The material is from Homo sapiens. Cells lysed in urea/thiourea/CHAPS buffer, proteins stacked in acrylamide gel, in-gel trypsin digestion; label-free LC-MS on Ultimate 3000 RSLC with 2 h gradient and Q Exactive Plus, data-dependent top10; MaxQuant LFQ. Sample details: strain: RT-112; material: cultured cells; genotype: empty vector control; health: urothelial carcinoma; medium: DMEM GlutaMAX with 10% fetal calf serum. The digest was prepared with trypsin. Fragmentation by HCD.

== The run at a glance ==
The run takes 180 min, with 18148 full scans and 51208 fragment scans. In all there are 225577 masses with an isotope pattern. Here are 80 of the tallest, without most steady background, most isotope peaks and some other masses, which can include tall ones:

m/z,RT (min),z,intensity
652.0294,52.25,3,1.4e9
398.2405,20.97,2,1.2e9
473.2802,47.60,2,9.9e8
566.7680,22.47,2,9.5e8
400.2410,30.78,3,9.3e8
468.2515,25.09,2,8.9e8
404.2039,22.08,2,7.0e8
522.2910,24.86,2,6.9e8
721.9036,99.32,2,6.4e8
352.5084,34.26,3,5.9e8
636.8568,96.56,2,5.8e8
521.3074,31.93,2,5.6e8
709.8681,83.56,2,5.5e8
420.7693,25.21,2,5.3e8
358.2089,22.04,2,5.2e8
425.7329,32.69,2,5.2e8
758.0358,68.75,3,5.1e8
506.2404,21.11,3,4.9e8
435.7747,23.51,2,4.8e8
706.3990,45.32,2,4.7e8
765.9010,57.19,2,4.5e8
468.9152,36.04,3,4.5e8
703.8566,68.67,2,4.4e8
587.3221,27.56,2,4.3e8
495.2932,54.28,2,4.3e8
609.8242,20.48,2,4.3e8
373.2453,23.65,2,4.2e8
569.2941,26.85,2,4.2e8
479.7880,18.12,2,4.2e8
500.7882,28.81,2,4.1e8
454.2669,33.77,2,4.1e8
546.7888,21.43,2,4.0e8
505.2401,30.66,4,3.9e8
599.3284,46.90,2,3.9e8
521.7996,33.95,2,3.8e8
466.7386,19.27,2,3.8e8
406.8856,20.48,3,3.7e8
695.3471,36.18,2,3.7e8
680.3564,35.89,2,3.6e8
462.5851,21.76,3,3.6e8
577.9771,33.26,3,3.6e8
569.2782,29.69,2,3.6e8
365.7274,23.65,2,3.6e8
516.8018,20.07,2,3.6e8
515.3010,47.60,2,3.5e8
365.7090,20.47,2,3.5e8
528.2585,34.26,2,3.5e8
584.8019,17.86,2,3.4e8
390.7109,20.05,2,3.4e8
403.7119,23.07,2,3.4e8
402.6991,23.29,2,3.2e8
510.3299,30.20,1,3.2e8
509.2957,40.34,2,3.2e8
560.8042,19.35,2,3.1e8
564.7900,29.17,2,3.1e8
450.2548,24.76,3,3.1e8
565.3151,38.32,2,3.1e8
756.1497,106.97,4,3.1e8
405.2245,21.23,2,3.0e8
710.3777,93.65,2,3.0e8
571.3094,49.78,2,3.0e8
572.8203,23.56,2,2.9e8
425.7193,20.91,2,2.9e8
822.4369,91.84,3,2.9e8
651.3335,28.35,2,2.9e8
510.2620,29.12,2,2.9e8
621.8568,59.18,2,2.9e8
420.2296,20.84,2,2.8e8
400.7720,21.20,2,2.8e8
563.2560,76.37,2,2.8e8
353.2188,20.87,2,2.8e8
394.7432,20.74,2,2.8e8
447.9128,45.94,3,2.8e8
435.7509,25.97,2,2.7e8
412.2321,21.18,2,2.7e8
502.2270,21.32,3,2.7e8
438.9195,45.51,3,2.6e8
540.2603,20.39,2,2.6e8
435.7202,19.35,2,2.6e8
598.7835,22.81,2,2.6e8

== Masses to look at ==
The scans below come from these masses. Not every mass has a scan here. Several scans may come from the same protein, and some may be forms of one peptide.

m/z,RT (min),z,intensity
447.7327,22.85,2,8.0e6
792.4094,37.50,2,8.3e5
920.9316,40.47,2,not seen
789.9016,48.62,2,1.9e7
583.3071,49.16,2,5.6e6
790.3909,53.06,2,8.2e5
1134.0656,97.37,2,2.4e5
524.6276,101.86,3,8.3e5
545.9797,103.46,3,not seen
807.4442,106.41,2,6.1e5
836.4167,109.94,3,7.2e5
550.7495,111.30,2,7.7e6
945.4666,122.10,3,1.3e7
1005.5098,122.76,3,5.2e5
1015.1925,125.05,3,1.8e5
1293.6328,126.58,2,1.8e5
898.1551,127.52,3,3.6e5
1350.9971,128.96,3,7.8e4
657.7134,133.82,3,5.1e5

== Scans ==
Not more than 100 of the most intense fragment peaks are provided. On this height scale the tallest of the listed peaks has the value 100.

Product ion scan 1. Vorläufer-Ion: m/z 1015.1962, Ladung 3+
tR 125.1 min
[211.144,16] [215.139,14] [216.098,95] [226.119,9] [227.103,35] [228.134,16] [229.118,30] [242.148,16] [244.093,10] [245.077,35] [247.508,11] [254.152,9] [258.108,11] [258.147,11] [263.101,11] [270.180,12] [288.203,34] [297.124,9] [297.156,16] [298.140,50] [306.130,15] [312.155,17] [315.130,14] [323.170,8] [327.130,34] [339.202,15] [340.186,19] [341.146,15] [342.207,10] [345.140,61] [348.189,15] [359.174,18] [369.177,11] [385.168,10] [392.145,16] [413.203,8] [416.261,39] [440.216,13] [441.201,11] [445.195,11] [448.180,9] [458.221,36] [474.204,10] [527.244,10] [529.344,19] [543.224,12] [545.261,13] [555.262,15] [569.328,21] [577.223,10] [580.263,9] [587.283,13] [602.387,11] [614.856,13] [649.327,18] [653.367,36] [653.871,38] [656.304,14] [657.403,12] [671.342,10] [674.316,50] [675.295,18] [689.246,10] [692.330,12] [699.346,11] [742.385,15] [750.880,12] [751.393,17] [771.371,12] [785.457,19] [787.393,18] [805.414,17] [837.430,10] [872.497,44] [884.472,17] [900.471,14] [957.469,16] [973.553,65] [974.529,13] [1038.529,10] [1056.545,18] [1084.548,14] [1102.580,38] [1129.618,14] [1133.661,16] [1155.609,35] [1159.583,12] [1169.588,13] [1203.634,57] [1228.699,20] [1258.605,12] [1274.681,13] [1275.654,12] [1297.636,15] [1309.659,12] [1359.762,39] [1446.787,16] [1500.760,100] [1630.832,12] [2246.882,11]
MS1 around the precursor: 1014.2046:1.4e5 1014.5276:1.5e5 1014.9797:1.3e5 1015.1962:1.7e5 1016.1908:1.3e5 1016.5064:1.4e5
Candidate: LGVADIIDC[+57.0215]VVLTSSPEATETSQQLQLR
How sure: 0.99
Alternative assignments: none found
From: NFATC2-interacting protein (NFATC2IP, Q8NCF5)
What each peak is:
1500.76 y13
973.55 y8
1203.63 y10
298.14 PEA internal
872.50 y7
416.26 y3
1102.58 y9
1155.61 b11
288.20 y2
569.33 b6
785.46 y6
529.34 y4
1056.55 b10
359.17 C[+57.0215]VV internal
228.13 GVA internal
957.47 b9
1274.68 y11
270.18 b3
657.40 y5
750.88 y13^2
1038.53 b10-H2O
474.20 DC[+57.0215]VV internal
385.17 SPEA internal

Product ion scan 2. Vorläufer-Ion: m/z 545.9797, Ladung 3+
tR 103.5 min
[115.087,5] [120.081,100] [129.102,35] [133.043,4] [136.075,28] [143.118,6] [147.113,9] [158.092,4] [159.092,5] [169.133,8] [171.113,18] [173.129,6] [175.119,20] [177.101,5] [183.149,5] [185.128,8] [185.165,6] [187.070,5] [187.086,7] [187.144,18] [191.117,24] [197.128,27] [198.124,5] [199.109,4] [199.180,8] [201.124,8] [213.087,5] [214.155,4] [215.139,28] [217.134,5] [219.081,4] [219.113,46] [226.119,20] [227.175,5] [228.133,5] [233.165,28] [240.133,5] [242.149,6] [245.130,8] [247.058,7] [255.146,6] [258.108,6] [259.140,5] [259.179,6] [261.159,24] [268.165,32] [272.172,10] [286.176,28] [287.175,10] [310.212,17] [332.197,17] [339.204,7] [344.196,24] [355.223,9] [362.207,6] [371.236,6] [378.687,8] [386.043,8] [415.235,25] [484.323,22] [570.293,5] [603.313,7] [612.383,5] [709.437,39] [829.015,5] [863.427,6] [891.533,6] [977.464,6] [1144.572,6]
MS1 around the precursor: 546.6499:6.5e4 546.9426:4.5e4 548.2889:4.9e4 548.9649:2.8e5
Candidate: AGEQLAPFLPQLVPR
How sure: 0.99
Alternative assignments: none found
From: Proteasome adapter and scaffold protein ECM29 (ECPAS, Q5VYK3)
What each peak is:
120.08 F immonium
709.44 y6
484.32 y4
175.12 y1
310.21 LVP internal
272.17 y2
355.22 y6^2
339.20 LPQ internal
371.24 y3
255.15 y2-NH3
258.11 b3
612.38 y5
570.29 b6
158.09 y1-NH3

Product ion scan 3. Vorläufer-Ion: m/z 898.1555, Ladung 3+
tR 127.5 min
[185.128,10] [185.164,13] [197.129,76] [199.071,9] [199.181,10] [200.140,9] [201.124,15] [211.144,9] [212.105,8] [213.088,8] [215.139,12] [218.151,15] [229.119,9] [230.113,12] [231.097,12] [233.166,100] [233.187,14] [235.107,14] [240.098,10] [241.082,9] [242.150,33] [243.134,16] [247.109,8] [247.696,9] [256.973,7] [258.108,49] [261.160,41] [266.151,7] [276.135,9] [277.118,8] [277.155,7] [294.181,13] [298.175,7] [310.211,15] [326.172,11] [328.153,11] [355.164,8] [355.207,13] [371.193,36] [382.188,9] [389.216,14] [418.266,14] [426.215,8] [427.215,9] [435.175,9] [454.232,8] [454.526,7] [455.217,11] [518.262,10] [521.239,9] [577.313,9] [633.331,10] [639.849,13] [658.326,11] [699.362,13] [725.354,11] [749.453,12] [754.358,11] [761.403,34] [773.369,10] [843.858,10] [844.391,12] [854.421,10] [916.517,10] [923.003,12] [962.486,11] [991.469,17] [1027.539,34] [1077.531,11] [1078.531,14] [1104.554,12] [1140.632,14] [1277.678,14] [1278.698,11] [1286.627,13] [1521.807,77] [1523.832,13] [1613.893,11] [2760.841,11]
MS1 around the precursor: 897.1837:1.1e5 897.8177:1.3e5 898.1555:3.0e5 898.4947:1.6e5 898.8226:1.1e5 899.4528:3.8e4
Candidate: FLQELTEPVIPFHLYDAFISLAK with an M+1 precursor
How sure: 0.90
Alternative assignments: none found
From: GEM-interacting protein (GMIP, Q9P107)
What each peak is:
233.17 a2
1521.81 y13
261.16 b2
371.19 LQE internal
761.40 y13^2
1027.54 y9
310.21 PVI internal
218.15 y2
201.12 y2-NH3
389.22 b3
1277.68 y11
418.27 y4
1140.63 y10
749.45 y7
326.17 EPV internal
518.26 b4
382.19 PFH internal
427.22 TEPV internal
200.14 y2-H2O

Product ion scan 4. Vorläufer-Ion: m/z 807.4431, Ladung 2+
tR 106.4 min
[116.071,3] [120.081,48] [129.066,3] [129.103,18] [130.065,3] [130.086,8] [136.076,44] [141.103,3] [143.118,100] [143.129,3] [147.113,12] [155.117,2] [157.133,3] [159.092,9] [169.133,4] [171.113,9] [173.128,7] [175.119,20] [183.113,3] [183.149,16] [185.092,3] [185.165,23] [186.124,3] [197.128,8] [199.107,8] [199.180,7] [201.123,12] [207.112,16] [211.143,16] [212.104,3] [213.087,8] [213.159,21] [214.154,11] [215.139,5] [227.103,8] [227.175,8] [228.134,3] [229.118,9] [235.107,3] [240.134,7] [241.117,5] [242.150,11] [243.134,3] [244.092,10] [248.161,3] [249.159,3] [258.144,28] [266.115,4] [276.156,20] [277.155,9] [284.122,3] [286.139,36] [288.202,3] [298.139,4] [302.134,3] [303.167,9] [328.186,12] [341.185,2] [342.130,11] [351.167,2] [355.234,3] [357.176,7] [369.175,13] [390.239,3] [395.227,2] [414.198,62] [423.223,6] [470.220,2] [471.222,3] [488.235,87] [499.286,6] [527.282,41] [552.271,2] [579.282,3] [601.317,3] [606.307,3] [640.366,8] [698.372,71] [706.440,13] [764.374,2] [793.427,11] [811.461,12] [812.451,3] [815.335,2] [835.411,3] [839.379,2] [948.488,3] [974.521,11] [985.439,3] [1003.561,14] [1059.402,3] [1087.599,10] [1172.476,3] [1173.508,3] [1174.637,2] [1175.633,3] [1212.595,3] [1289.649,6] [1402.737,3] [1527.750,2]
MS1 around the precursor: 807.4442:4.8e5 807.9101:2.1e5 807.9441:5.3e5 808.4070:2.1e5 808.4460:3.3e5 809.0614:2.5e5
Candidate: [+57.0215]-LDQLIYIPLPDEK
How sure: 0.90
Alternative assignments: none found
From: Transitional endoplasmic reticulum ATPase (VCP, P55072)
What each peak is:
143.12 a1
488.24 y4
698.37 y6
414.20 b3
136.08 Y immonium
527.28 b4
286.14 b2
258.14 a2
276.16 y2
129.10 y1-H2O
183.15 IP-CO internal
211.14 IP internal
147.11 y1
811.46 y7
342.13 PDE internal
974.52 y8
242.15 QL internal
214.15 QL-CO internal
1087.60 y9
244.09 DQ internal
277.16 IY internal
171.11 b1
227.18 LI internal
640.37 b5
130.09 y1-NH3
213.09 PD internal
357.18 DQL internal
199.18 LI-CO internal
423.22 PLPD internal
499.29 a4
249.16 IY-CO internal
355.23 QLI internal
390.24 LIY internal
185.09 PD-CO internal
601.32 y5
470.22 y4-H2O

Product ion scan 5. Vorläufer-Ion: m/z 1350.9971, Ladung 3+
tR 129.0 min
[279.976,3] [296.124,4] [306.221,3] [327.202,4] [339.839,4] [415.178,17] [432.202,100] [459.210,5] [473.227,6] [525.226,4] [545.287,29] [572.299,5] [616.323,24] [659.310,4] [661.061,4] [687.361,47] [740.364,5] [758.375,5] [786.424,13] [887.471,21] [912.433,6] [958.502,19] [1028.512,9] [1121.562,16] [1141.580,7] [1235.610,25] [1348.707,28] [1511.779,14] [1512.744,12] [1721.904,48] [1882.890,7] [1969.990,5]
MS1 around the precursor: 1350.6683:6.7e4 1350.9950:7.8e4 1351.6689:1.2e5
Candidate: VTEELWQAALSTLNPNPTDSC[+57.0215]PLYLNYATVAALPC[+57.0215]R with an M+2 precursor
How sure: 0.50
Alternative assignments: VTEELWQAALSTLN[+0.9840]PNPTDSC[+57.0215]PLYLNYATVAALPC[+57.0215]R with an M+1 precursor 0.25; VTEELWQAALSTLNPN[+0.9840]PTDSC[+57.0215]PLYLNYATVAALPC[+57.0215]R with an M+1 precursor 0.15
Deamidation and a 13C precursor both add about 1 Da.
From: Probable aminopeptidase NPEPL1 (NPEPL1, Q8NDH3)
What each peak is (best match):
432.20 y3
1721.90 y15
687.36 y6
545.29 y4
1348.71 y12
1235.61 y11
616.32 y5
887.47 y8
958.50 y9
415.18 y3-NH3
1121.56 y10
1511.78 y13
786.42 y7
1028.51 b9
1141.58 b10
473.23 TEEL internal
740.36 b6-H2O
572.30 b5
459.21 b4
758.38 b6
525.23 PNPTD internal

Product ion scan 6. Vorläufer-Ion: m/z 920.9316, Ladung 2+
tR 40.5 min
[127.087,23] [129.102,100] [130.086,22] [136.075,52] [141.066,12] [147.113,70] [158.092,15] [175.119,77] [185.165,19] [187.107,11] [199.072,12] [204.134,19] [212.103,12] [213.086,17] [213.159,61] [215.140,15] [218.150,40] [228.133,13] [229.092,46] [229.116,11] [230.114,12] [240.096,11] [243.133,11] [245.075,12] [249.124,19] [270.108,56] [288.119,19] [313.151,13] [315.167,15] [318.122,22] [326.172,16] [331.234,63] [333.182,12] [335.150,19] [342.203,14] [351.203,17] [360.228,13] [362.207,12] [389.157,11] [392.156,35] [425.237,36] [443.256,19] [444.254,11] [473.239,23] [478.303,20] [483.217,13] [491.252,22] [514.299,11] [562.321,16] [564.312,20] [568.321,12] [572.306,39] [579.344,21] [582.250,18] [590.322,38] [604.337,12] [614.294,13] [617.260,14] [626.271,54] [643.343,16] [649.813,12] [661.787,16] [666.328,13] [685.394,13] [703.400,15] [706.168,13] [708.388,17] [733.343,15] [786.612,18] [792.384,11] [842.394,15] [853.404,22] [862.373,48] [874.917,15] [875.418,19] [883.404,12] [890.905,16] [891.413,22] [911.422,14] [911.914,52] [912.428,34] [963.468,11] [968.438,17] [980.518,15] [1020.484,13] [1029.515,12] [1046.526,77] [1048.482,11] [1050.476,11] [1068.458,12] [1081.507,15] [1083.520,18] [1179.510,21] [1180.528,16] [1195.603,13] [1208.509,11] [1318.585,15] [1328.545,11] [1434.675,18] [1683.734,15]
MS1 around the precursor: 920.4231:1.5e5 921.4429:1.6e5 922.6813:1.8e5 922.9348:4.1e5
Candidate: NNYLREEEC[+57.0215]ILAC[+57.0215]R with an M+1 precursor
How sure: 0.99
Alternative assignments: none found
From: Kunitz-type protease inhibitor 1 (SPINT1, O43278)
What each peak is:
175.12 y1
911.91 precursor-NH3^2
136.08 Y immonium
229.09 b2
392.16 b3
318.12 y2-NH3
1179.51 y9
335.15 y2
1434.68 b11
643.34 b5-H2O
1318.59 y10-NH3
158.09 y1-NH3
911.42 precursor-H2O^2
1048.48 b8
1208.51 b9
792.38 y6
1050.48 y8
389.16 y3-NH3

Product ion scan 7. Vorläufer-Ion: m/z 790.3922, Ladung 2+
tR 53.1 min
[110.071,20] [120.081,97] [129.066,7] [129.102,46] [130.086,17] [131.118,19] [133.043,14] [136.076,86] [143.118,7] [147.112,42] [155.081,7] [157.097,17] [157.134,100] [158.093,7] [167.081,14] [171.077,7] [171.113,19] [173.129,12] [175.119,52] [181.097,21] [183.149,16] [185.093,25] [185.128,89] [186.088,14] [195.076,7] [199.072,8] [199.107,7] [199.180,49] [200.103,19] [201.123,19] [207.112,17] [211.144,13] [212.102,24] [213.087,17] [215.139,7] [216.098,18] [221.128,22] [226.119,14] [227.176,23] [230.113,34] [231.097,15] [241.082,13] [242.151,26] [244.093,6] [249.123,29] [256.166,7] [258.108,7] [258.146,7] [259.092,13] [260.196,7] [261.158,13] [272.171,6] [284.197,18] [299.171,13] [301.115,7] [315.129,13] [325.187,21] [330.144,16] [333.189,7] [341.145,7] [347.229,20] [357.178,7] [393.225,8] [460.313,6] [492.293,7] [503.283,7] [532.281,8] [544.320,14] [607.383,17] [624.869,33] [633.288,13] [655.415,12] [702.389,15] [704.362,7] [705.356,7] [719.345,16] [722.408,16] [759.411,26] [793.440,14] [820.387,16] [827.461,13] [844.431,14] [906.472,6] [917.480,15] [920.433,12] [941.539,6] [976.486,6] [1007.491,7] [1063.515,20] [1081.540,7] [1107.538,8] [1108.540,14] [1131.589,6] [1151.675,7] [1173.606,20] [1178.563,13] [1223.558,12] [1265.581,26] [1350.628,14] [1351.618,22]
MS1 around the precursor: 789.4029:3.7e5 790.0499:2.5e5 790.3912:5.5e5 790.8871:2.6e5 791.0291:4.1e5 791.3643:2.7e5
Candidate: AIANEC[+57.0215]QAN[+0.9840]FISIK
How sure: 0.99
Alternative assignments: none found
From: Transitional endoplasmic reticulum ATPase (VCP, P55072)
What each peak is:
157.13 a2
120.08 F immonium
185.13 b2
129.10 y1-H2O
147.11 y1
1063.52 y9-H2O
347.23 y3
607.38 y5
130.09 y1-NH3
722.41 y6
133.04 C(cam) immonium
793.44 y7
299.17 IAN internal
315.13 ANE internal
1081.54 y9
260.20 y2
256.17 b3
460.31 y4

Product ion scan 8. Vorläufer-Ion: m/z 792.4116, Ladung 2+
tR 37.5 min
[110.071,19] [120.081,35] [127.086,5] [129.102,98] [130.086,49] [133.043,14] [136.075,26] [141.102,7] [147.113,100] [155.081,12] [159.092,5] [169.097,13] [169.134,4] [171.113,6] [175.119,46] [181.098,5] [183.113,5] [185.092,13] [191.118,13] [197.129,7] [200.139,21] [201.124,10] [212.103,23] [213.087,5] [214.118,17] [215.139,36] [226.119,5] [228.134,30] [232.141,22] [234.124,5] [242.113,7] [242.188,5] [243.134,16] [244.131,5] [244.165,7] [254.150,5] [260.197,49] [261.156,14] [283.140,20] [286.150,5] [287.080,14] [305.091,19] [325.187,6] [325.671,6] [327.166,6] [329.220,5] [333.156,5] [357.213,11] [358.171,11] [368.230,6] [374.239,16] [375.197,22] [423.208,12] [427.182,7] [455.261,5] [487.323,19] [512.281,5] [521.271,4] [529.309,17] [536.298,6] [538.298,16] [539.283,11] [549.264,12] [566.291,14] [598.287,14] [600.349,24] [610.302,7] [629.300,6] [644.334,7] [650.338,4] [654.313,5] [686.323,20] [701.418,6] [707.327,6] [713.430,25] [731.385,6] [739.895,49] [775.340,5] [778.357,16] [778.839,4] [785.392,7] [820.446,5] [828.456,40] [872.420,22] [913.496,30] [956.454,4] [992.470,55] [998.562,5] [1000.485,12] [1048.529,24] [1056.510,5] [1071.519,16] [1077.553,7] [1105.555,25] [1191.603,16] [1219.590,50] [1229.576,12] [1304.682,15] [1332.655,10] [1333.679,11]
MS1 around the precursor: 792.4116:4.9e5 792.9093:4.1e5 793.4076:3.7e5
Candidate: APNISM[+57.0215]PDVDLNLK
How sure: 0.55
Alternative assignments: [+57.0215]-APNISMPDVDLNLK 0.10
Positional isomers that this scan does not fully resolve.
From: Neuroblast differentiation-associated protein AHNAK (AHNAK, Q09666), if the peptide is right
What each peak is (best match):
147.11 y1
129.10 y1-H2O
130.09 y1-NH3
260.20 y2
913.50 y8
283.14 b3
487.32 y4
374.24 y3
169.10 b2
357.21 y3-NH3
141.10 a2
701.42 y6
242.19 y2-H2O

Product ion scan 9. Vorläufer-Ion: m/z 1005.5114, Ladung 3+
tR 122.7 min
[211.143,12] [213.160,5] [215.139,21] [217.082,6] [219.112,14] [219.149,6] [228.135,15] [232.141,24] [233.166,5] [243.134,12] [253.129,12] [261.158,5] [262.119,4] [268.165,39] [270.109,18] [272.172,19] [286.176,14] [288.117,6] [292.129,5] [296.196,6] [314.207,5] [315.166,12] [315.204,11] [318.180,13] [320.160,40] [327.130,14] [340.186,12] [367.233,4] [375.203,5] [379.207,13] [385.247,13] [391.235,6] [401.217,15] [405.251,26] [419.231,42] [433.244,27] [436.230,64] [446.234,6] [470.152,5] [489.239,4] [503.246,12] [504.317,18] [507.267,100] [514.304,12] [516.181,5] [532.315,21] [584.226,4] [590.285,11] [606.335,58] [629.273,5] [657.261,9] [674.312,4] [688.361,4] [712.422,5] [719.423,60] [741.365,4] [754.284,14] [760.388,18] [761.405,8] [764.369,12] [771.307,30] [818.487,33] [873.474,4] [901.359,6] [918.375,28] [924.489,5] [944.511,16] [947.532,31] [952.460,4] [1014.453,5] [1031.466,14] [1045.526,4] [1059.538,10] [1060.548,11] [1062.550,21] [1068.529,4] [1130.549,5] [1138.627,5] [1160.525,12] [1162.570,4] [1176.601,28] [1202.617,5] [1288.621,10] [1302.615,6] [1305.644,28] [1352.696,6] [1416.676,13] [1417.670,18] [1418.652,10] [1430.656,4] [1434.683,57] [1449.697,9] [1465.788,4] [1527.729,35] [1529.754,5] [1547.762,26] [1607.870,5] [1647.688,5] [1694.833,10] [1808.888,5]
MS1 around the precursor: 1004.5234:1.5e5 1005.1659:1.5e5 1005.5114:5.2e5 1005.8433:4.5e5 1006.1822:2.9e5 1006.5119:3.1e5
Candidate: ASEISGFLGQGSSGEAALDVLTHVLEGAGNK
How sure: 0.90
Alternative assignments: none found
From: Isoform 2 of B-cell receptor-associated protein 31 (BCAP31, P51572-2)
What each peak is:
1434.68 b30^2
270.11 b3-H2O
318.18 y3
446.23 y5
1352.70 y13
288.12 b3
1607.87 y16
1138.63 y11
924.49 y9
261.16 y2
674.31 b7-H2O
688.36 y7
1465.79 y14
1068.53 y22-NH3^2

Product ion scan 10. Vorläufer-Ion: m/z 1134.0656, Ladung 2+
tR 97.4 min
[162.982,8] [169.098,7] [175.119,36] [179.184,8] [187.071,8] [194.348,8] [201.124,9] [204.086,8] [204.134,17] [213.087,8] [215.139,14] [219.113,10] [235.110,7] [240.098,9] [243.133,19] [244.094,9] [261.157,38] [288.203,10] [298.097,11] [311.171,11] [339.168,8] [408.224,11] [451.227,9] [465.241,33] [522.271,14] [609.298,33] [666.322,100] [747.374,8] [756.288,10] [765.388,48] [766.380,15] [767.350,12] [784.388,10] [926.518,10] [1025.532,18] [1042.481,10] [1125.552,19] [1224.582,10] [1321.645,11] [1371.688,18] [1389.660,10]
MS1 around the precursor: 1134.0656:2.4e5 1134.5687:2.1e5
Candidate: ELIC[+57.0215]HNQFSLFLVGSGGFGGK
How sure: 0.99
Alternative assignments: none found
From: Peroxisomal multifunctional enzyme type 2 (HSD17B4, P51659)
What each peak is:
666.32 y8
765.39 y9
261.16 y3
609.30 y7
465.24 y5
1125.55 precursor-NH3^2
243.13 b2
1025.53 y11
204.13 y2
215.14 a2
522.27 y6
767.35 b6
408.22 y4
298.10 C[+57.0215]H internal
1389.66 b11
1042.48 b8
1224.58 b10-H2O
201.12 SL internal
747.37 y9-H2O
235.11 FS internal

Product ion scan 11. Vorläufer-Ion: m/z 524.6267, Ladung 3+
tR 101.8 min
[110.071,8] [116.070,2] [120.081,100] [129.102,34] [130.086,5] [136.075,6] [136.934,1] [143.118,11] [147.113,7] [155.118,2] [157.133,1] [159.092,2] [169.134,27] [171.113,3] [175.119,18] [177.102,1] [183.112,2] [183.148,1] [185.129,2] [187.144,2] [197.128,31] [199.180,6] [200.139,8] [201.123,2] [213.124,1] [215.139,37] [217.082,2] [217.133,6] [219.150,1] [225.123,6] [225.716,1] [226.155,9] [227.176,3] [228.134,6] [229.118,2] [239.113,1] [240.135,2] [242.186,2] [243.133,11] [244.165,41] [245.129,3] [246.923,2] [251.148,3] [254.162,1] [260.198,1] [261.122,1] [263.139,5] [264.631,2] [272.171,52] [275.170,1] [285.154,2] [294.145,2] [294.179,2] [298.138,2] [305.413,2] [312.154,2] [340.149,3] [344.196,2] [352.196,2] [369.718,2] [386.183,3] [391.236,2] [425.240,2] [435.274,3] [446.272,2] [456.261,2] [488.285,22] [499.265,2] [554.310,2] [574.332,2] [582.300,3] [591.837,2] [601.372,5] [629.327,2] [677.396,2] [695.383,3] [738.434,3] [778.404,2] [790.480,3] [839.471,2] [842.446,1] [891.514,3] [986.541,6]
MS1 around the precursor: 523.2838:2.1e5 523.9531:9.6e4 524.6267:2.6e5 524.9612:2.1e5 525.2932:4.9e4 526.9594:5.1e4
Candidate: ELFPVFTHLPFPK
How sure: 0.99
Alternative assignments: none found
From: Bombesin receptor-activated protein C6orf89 (C6orf89, Q6UWU4)
What each peak is:
120.08 F immonium
244.17 y2
215.14 a2
129.10 y1-H2O
197.13 PV internal
169.13 PV-CO internal
488.29 y4
243.13 b2
226.16 y2-H2O
110.07 H immonium
147.11 y1
225.12 b2-H2O
217.13 FP-CO internal
986.54 y8
601.37 y5
130.09 y1-NH3
386.18 FTH internal
738.43 y6
251.15 HL internal
695.38 PVFTHL internal
582.30 PVFTH internal
245.13 FP internal
591.84 y10^2
391.24 y3
839.47 y7
369.72 y6^2
344.20 FPV internal
352.20 THL internal
499.27 FTHL internal
239.11 TH internal

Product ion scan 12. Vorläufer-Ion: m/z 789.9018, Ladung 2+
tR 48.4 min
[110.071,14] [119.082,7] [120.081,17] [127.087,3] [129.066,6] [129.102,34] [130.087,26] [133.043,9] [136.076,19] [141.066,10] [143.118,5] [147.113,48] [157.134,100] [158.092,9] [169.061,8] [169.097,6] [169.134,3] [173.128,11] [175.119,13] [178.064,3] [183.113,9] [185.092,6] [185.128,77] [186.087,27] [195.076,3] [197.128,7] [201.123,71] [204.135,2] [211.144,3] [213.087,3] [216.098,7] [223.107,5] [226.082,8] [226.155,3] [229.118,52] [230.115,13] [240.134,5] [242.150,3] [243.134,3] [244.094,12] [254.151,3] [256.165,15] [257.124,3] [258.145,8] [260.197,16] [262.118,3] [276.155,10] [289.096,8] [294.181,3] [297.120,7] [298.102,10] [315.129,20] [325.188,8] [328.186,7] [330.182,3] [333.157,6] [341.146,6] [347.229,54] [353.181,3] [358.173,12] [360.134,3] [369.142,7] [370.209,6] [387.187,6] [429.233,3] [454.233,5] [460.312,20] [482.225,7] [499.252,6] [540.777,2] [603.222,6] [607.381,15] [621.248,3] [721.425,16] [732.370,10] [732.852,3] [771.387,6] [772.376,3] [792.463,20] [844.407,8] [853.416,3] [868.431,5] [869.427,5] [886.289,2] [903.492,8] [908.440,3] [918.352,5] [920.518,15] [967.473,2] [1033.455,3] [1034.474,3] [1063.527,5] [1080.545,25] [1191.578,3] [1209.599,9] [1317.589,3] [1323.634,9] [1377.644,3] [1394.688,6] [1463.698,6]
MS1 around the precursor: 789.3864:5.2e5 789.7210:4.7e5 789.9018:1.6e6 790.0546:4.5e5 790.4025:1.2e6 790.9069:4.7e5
Relative to scan 7, the neutral mass is about 0.98 Da lighter. Shared peaks include scan 7's b2, b3, y1, y2, y3, y4 and y5. Moved by the same mass: that scan's y6 to 721.43, y7 to 792.46, y9 to 1080.55.
Candidate: AIANEC[+57.0215]QANFISIK
How sure: 0.99
Alternative assignments: none found
From: Transitional endoplasmic reticulum ATPase (VCP, P55072)
What each peak is:
157.13 a2
185.13 b2
201.12 IS internal
347.23 y3
147.11 y1
129.10 y1-H2O
186.09 AN internal
130.09 y1-NH3
1080.55 y9
460.31 y4
792.46 y7
315.13 ANE internal
120.08 F immonium
721.43 y6
260.20 y2
920.52 y8
256.17 b3
607.38 y5
244.09 NE internal
173.13 IS-CO internal
1209.60 y10
158.09 AN-CO internal
133.04 C(cam) immonium
183.11 IS-H2O internal
1323.63 y11
226.08 NE-H2O internal
289.10 C[+57.0215]Q internal
903.49 y8-NH3
297.12 ANE-H2O internal
216.10 NE-CO internal
482.23 b5-NH3
370.21 b4
1394.69 y12
499.25 b5
333.16 ANF internal
1063.53 y9-NH3
262.12 NF internal
353.18 b4-NH3
1377.64 y12-NH3
1191.58 y10-H2O
360.13 C[+57.0215]QA internal
540.78 y9^2

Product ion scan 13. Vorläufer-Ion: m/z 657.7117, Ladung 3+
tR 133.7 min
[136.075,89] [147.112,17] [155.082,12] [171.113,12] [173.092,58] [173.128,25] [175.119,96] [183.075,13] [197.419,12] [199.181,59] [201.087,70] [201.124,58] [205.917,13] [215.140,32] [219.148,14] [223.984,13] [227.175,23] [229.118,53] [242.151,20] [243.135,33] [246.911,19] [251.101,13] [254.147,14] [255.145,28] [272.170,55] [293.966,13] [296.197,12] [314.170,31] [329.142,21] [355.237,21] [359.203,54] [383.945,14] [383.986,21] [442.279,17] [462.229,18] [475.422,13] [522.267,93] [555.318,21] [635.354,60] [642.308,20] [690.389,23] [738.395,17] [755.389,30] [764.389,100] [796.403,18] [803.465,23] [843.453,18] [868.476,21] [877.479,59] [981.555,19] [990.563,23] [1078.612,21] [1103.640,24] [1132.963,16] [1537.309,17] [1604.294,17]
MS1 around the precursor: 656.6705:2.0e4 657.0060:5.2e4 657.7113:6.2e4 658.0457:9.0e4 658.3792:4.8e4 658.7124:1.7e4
Candidate: AELAEQLILLLELYSPR
How sure: 0.99
Alternative assignments: none found
From: Serine/threonine-protein phosphatase 4 regulatory subunit 1 (PPP4R1, Q8TF05)
What each peak is:
764.39 y6
175.12 y1
522.27 y4
136.08 Y immonium
201.09 b2
635.35 y5
877.48 y7
199.18 LI-CO internal
173.09 a2
272.17 y2
359.20 y3
243.14 EL internal
215.14 EL-CO internal
314.17 b3
755.39 b7
255.15 y2-NH3
1103.64 y9
227.18 LI internal
990.56 y8
868.48 b8
329.14 AEQ internal
642.31 b6
242.15 QL internal
981.56 b9
183.08 b2-H2O
251.10 YS internal

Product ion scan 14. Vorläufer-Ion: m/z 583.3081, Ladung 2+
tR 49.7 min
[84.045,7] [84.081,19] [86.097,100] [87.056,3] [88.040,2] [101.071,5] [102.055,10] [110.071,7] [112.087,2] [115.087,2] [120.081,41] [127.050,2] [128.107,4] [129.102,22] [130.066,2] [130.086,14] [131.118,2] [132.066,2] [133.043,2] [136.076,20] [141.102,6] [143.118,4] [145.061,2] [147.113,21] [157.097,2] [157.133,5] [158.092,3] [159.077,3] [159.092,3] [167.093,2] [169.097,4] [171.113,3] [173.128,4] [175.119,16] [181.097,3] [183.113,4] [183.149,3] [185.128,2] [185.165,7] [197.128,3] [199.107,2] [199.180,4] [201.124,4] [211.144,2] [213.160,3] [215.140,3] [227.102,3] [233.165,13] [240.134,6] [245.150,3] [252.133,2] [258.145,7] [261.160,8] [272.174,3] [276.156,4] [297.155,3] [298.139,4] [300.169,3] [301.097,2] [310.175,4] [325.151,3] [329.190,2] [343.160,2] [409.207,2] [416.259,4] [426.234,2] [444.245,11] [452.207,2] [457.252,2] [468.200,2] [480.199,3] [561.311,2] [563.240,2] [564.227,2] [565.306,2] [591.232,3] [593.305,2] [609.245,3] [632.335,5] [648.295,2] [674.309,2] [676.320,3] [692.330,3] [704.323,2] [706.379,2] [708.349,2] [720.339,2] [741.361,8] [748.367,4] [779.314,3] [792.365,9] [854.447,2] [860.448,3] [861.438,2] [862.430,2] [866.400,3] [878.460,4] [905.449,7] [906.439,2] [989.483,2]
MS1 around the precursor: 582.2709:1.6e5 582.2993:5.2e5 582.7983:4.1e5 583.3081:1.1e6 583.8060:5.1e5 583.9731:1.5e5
Candidate: FLIC[+57.0215]TDVAAR
How sure: 0.65
Alternative assignments: none found
From: ATP-dependent RNA helicase DDX1 (DDX1, Q92499), if the peptide is right
What each peak is:
86.10 L/I immonium
120.08 F immonium
175.12 y1
233.17 a2
792.37 y7
261.16 b2
905.45 y8
632.34 y6
416.26 y4
300.17 y3-NH3
158.09 y1-NH3
133.04 C(cam) immonium
88.04 D immonium
112.09 R-NH3 immonium

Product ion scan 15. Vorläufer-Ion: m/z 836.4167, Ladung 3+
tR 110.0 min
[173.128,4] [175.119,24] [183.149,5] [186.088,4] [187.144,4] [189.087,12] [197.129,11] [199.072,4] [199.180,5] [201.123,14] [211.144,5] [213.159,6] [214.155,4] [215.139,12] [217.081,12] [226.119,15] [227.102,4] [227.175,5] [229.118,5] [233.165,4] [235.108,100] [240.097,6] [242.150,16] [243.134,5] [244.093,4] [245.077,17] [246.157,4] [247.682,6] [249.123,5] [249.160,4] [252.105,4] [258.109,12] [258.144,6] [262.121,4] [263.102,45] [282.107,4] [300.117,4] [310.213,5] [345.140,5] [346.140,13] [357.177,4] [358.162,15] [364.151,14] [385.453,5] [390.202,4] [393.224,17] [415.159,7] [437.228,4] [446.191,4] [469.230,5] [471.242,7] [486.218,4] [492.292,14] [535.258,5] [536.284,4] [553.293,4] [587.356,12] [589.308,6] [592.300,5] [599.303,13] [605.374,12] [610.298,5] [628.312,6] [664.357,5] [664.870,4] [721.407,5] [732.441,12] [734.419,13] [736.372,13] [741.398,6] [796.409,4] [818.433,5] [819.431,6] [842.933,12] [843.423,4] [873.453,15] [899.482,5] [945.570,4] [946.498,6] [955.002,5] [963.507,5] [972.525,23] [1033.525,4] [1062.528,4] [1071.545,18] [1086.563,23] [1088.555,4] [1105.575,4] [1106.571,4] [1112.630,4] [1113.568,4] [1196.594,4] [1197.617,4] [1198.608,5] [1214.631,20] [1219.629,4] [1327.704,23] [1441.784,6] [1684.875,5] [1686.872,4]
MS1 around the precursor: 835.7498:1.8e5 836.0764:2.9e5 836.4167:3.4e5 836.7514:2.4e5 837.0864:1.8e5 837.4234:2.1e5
Candidate: DFTSEQIDEILQNHTEIVFAR with an M+2 precursor
How sure: 0.90
Alternative assignments: none found
What each peak is:
235.11 a2
263.10 b2
175.12 y1
1086.56 y9
1327.70 y11
972.53 y8
1214.63 y10
1071.55 y18^2
245.08 DE internal
393.22 y3
242.15 QI internal
358.16 IDE internal
201.12 ID-CO internal
364.15 b3
492.29 y4
346.14 b3-H2O
734.42 y6
599.30 y10-NH3^2
258.11 EQ internal
189.09 TS internal
842.93 y14^2
217.08 SE internal
215.14 EI-CO internal
605.37 y5
471.24 IDEI internal
240.10 EQ-H2O internal
213.16 IV internal
819.43 y7-NH3 M+1
229.12 ID internal
227.18 IL internal
1684.88 y14
345.14 SEQ internal
199.18 IL-CO internal
664.36 y11^2
955.00 y16-NH3^2
243.13 EI internal
963.51 y16^2
249.12 FT internal
818.43 y7-NH3
899.48 y15^2
214.16 QI-CO internal
199.07 SE-H2O internal
486.22 EQID internal
1062.53 y18-H2O^2
446.19 TSEQ internal
246.16 y2
357.18 QID internal
1113.57 y19-NH3^2

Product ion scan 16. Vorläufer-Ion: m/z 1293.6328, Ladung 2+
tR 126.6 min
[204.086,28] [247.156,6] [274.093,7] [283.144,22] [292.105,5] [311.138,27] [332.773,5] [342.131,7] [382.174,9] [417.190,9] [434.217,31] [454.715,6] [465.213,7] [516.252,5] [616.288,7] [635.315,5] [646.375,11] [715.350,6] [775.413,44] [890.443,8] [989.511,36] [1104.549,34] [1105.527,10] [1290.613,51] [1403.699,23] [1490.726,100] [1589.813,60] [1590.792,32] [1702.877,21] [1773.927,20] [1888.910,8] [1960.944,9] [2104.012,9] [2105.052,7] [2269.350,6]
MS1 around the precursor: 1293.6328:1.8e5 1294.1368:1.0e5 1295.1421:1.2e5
Candidate: YFATGSADALVSLWDVDELVC[+57.0215]VR
How sure: 0.99
Alternative assignments: none found
From: THO complex subunit 3 (THOC3, Q96J01)
What each peak is:
1490.73 y12
1589.81 y13
1290.61 y10
775.41 y6
989.51 y8
1104.55 y9
434.22 y3
311.14 b2
1403.70 y11
283.14 a2
1702.88 y14
1773.93 y15
646.38 y5
2104.01 y19
417.19 y3-NH3
382.17 b3
890.44 y7
1888.91 y16
465.21 b4-H2O
516.25 y4-NH3

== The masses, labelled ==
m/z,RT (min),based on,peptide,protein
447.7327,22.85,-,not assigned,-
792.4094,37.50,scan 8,APNISM[+57.0215]PDVDLNLK (uncertain),"AHNAK, if the peptide is right"
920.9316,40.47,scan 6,NNYLREEEC[+57.0215]ILAC[+57.0215]R with an M+1 precursor,SPINT1
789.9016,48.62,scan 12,AIANEC[+57.0215]QANFISIK,VCP
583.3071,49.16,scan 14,FLIC[+57.0215]TDVAAR (uncertain),"DDX1, if the peptide is right"
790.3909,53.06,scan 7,AIANEC[+57.0215]QAN[+0.9840]FISIK,VCP
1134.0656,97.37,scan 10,ELIC[+57.0215]HNQFSLFLVGSGGFGGK,HSD17B4
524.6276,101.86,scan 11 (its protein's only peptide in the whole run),ELFPVFTHLPFPK,C6orf89 (rests on one peptide)
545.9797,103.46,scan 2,AGEQLAPFLPQLVPR,ECPAS
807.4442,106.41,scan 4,[+57.0215]-LDQLIYIPLPDEK,VCP
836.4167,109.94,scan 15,DFTSEQIDEILQNHTEIVFAR with an M+2 precursor,-
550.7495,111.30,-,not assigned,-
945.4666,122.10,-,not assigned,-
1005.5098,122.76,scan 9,ASEISGFLGQGSSGEAALDVLTHVLEGAGNK,BCAP31
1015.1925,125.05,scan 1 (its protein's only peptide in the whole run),LGVADIIDC[+57.0215]VVLTSSPEATETSQQLQLR,NFATC2IP (rests on one peptide)
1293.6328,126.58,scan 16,YFATGSADALVSLWDVDELVC[+57.0215]VR,THOC3
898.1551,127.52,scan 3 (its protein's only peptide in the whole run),FLQELTEPVIPFHLYDAFISLAK with an M+1 precursor,GMIP (rests on one peptide)
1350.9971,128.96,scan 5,VTEELWQAALSTLNPNPTDSC[+57.0215]PLYLNYATVAALPC[+57.0215]R with an M+2 precursor (uncertain),NPEPL1
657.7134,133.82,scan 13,AELAEQLILLLELYSPR,PPP4R1

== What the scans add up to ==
- Scans 4, 7 and 12: 2 peptides of Transitional endoplasmic reticulum ATPase (VCP, P55072). These scans cover residues 530-543 and 639-651 of its 806 residues.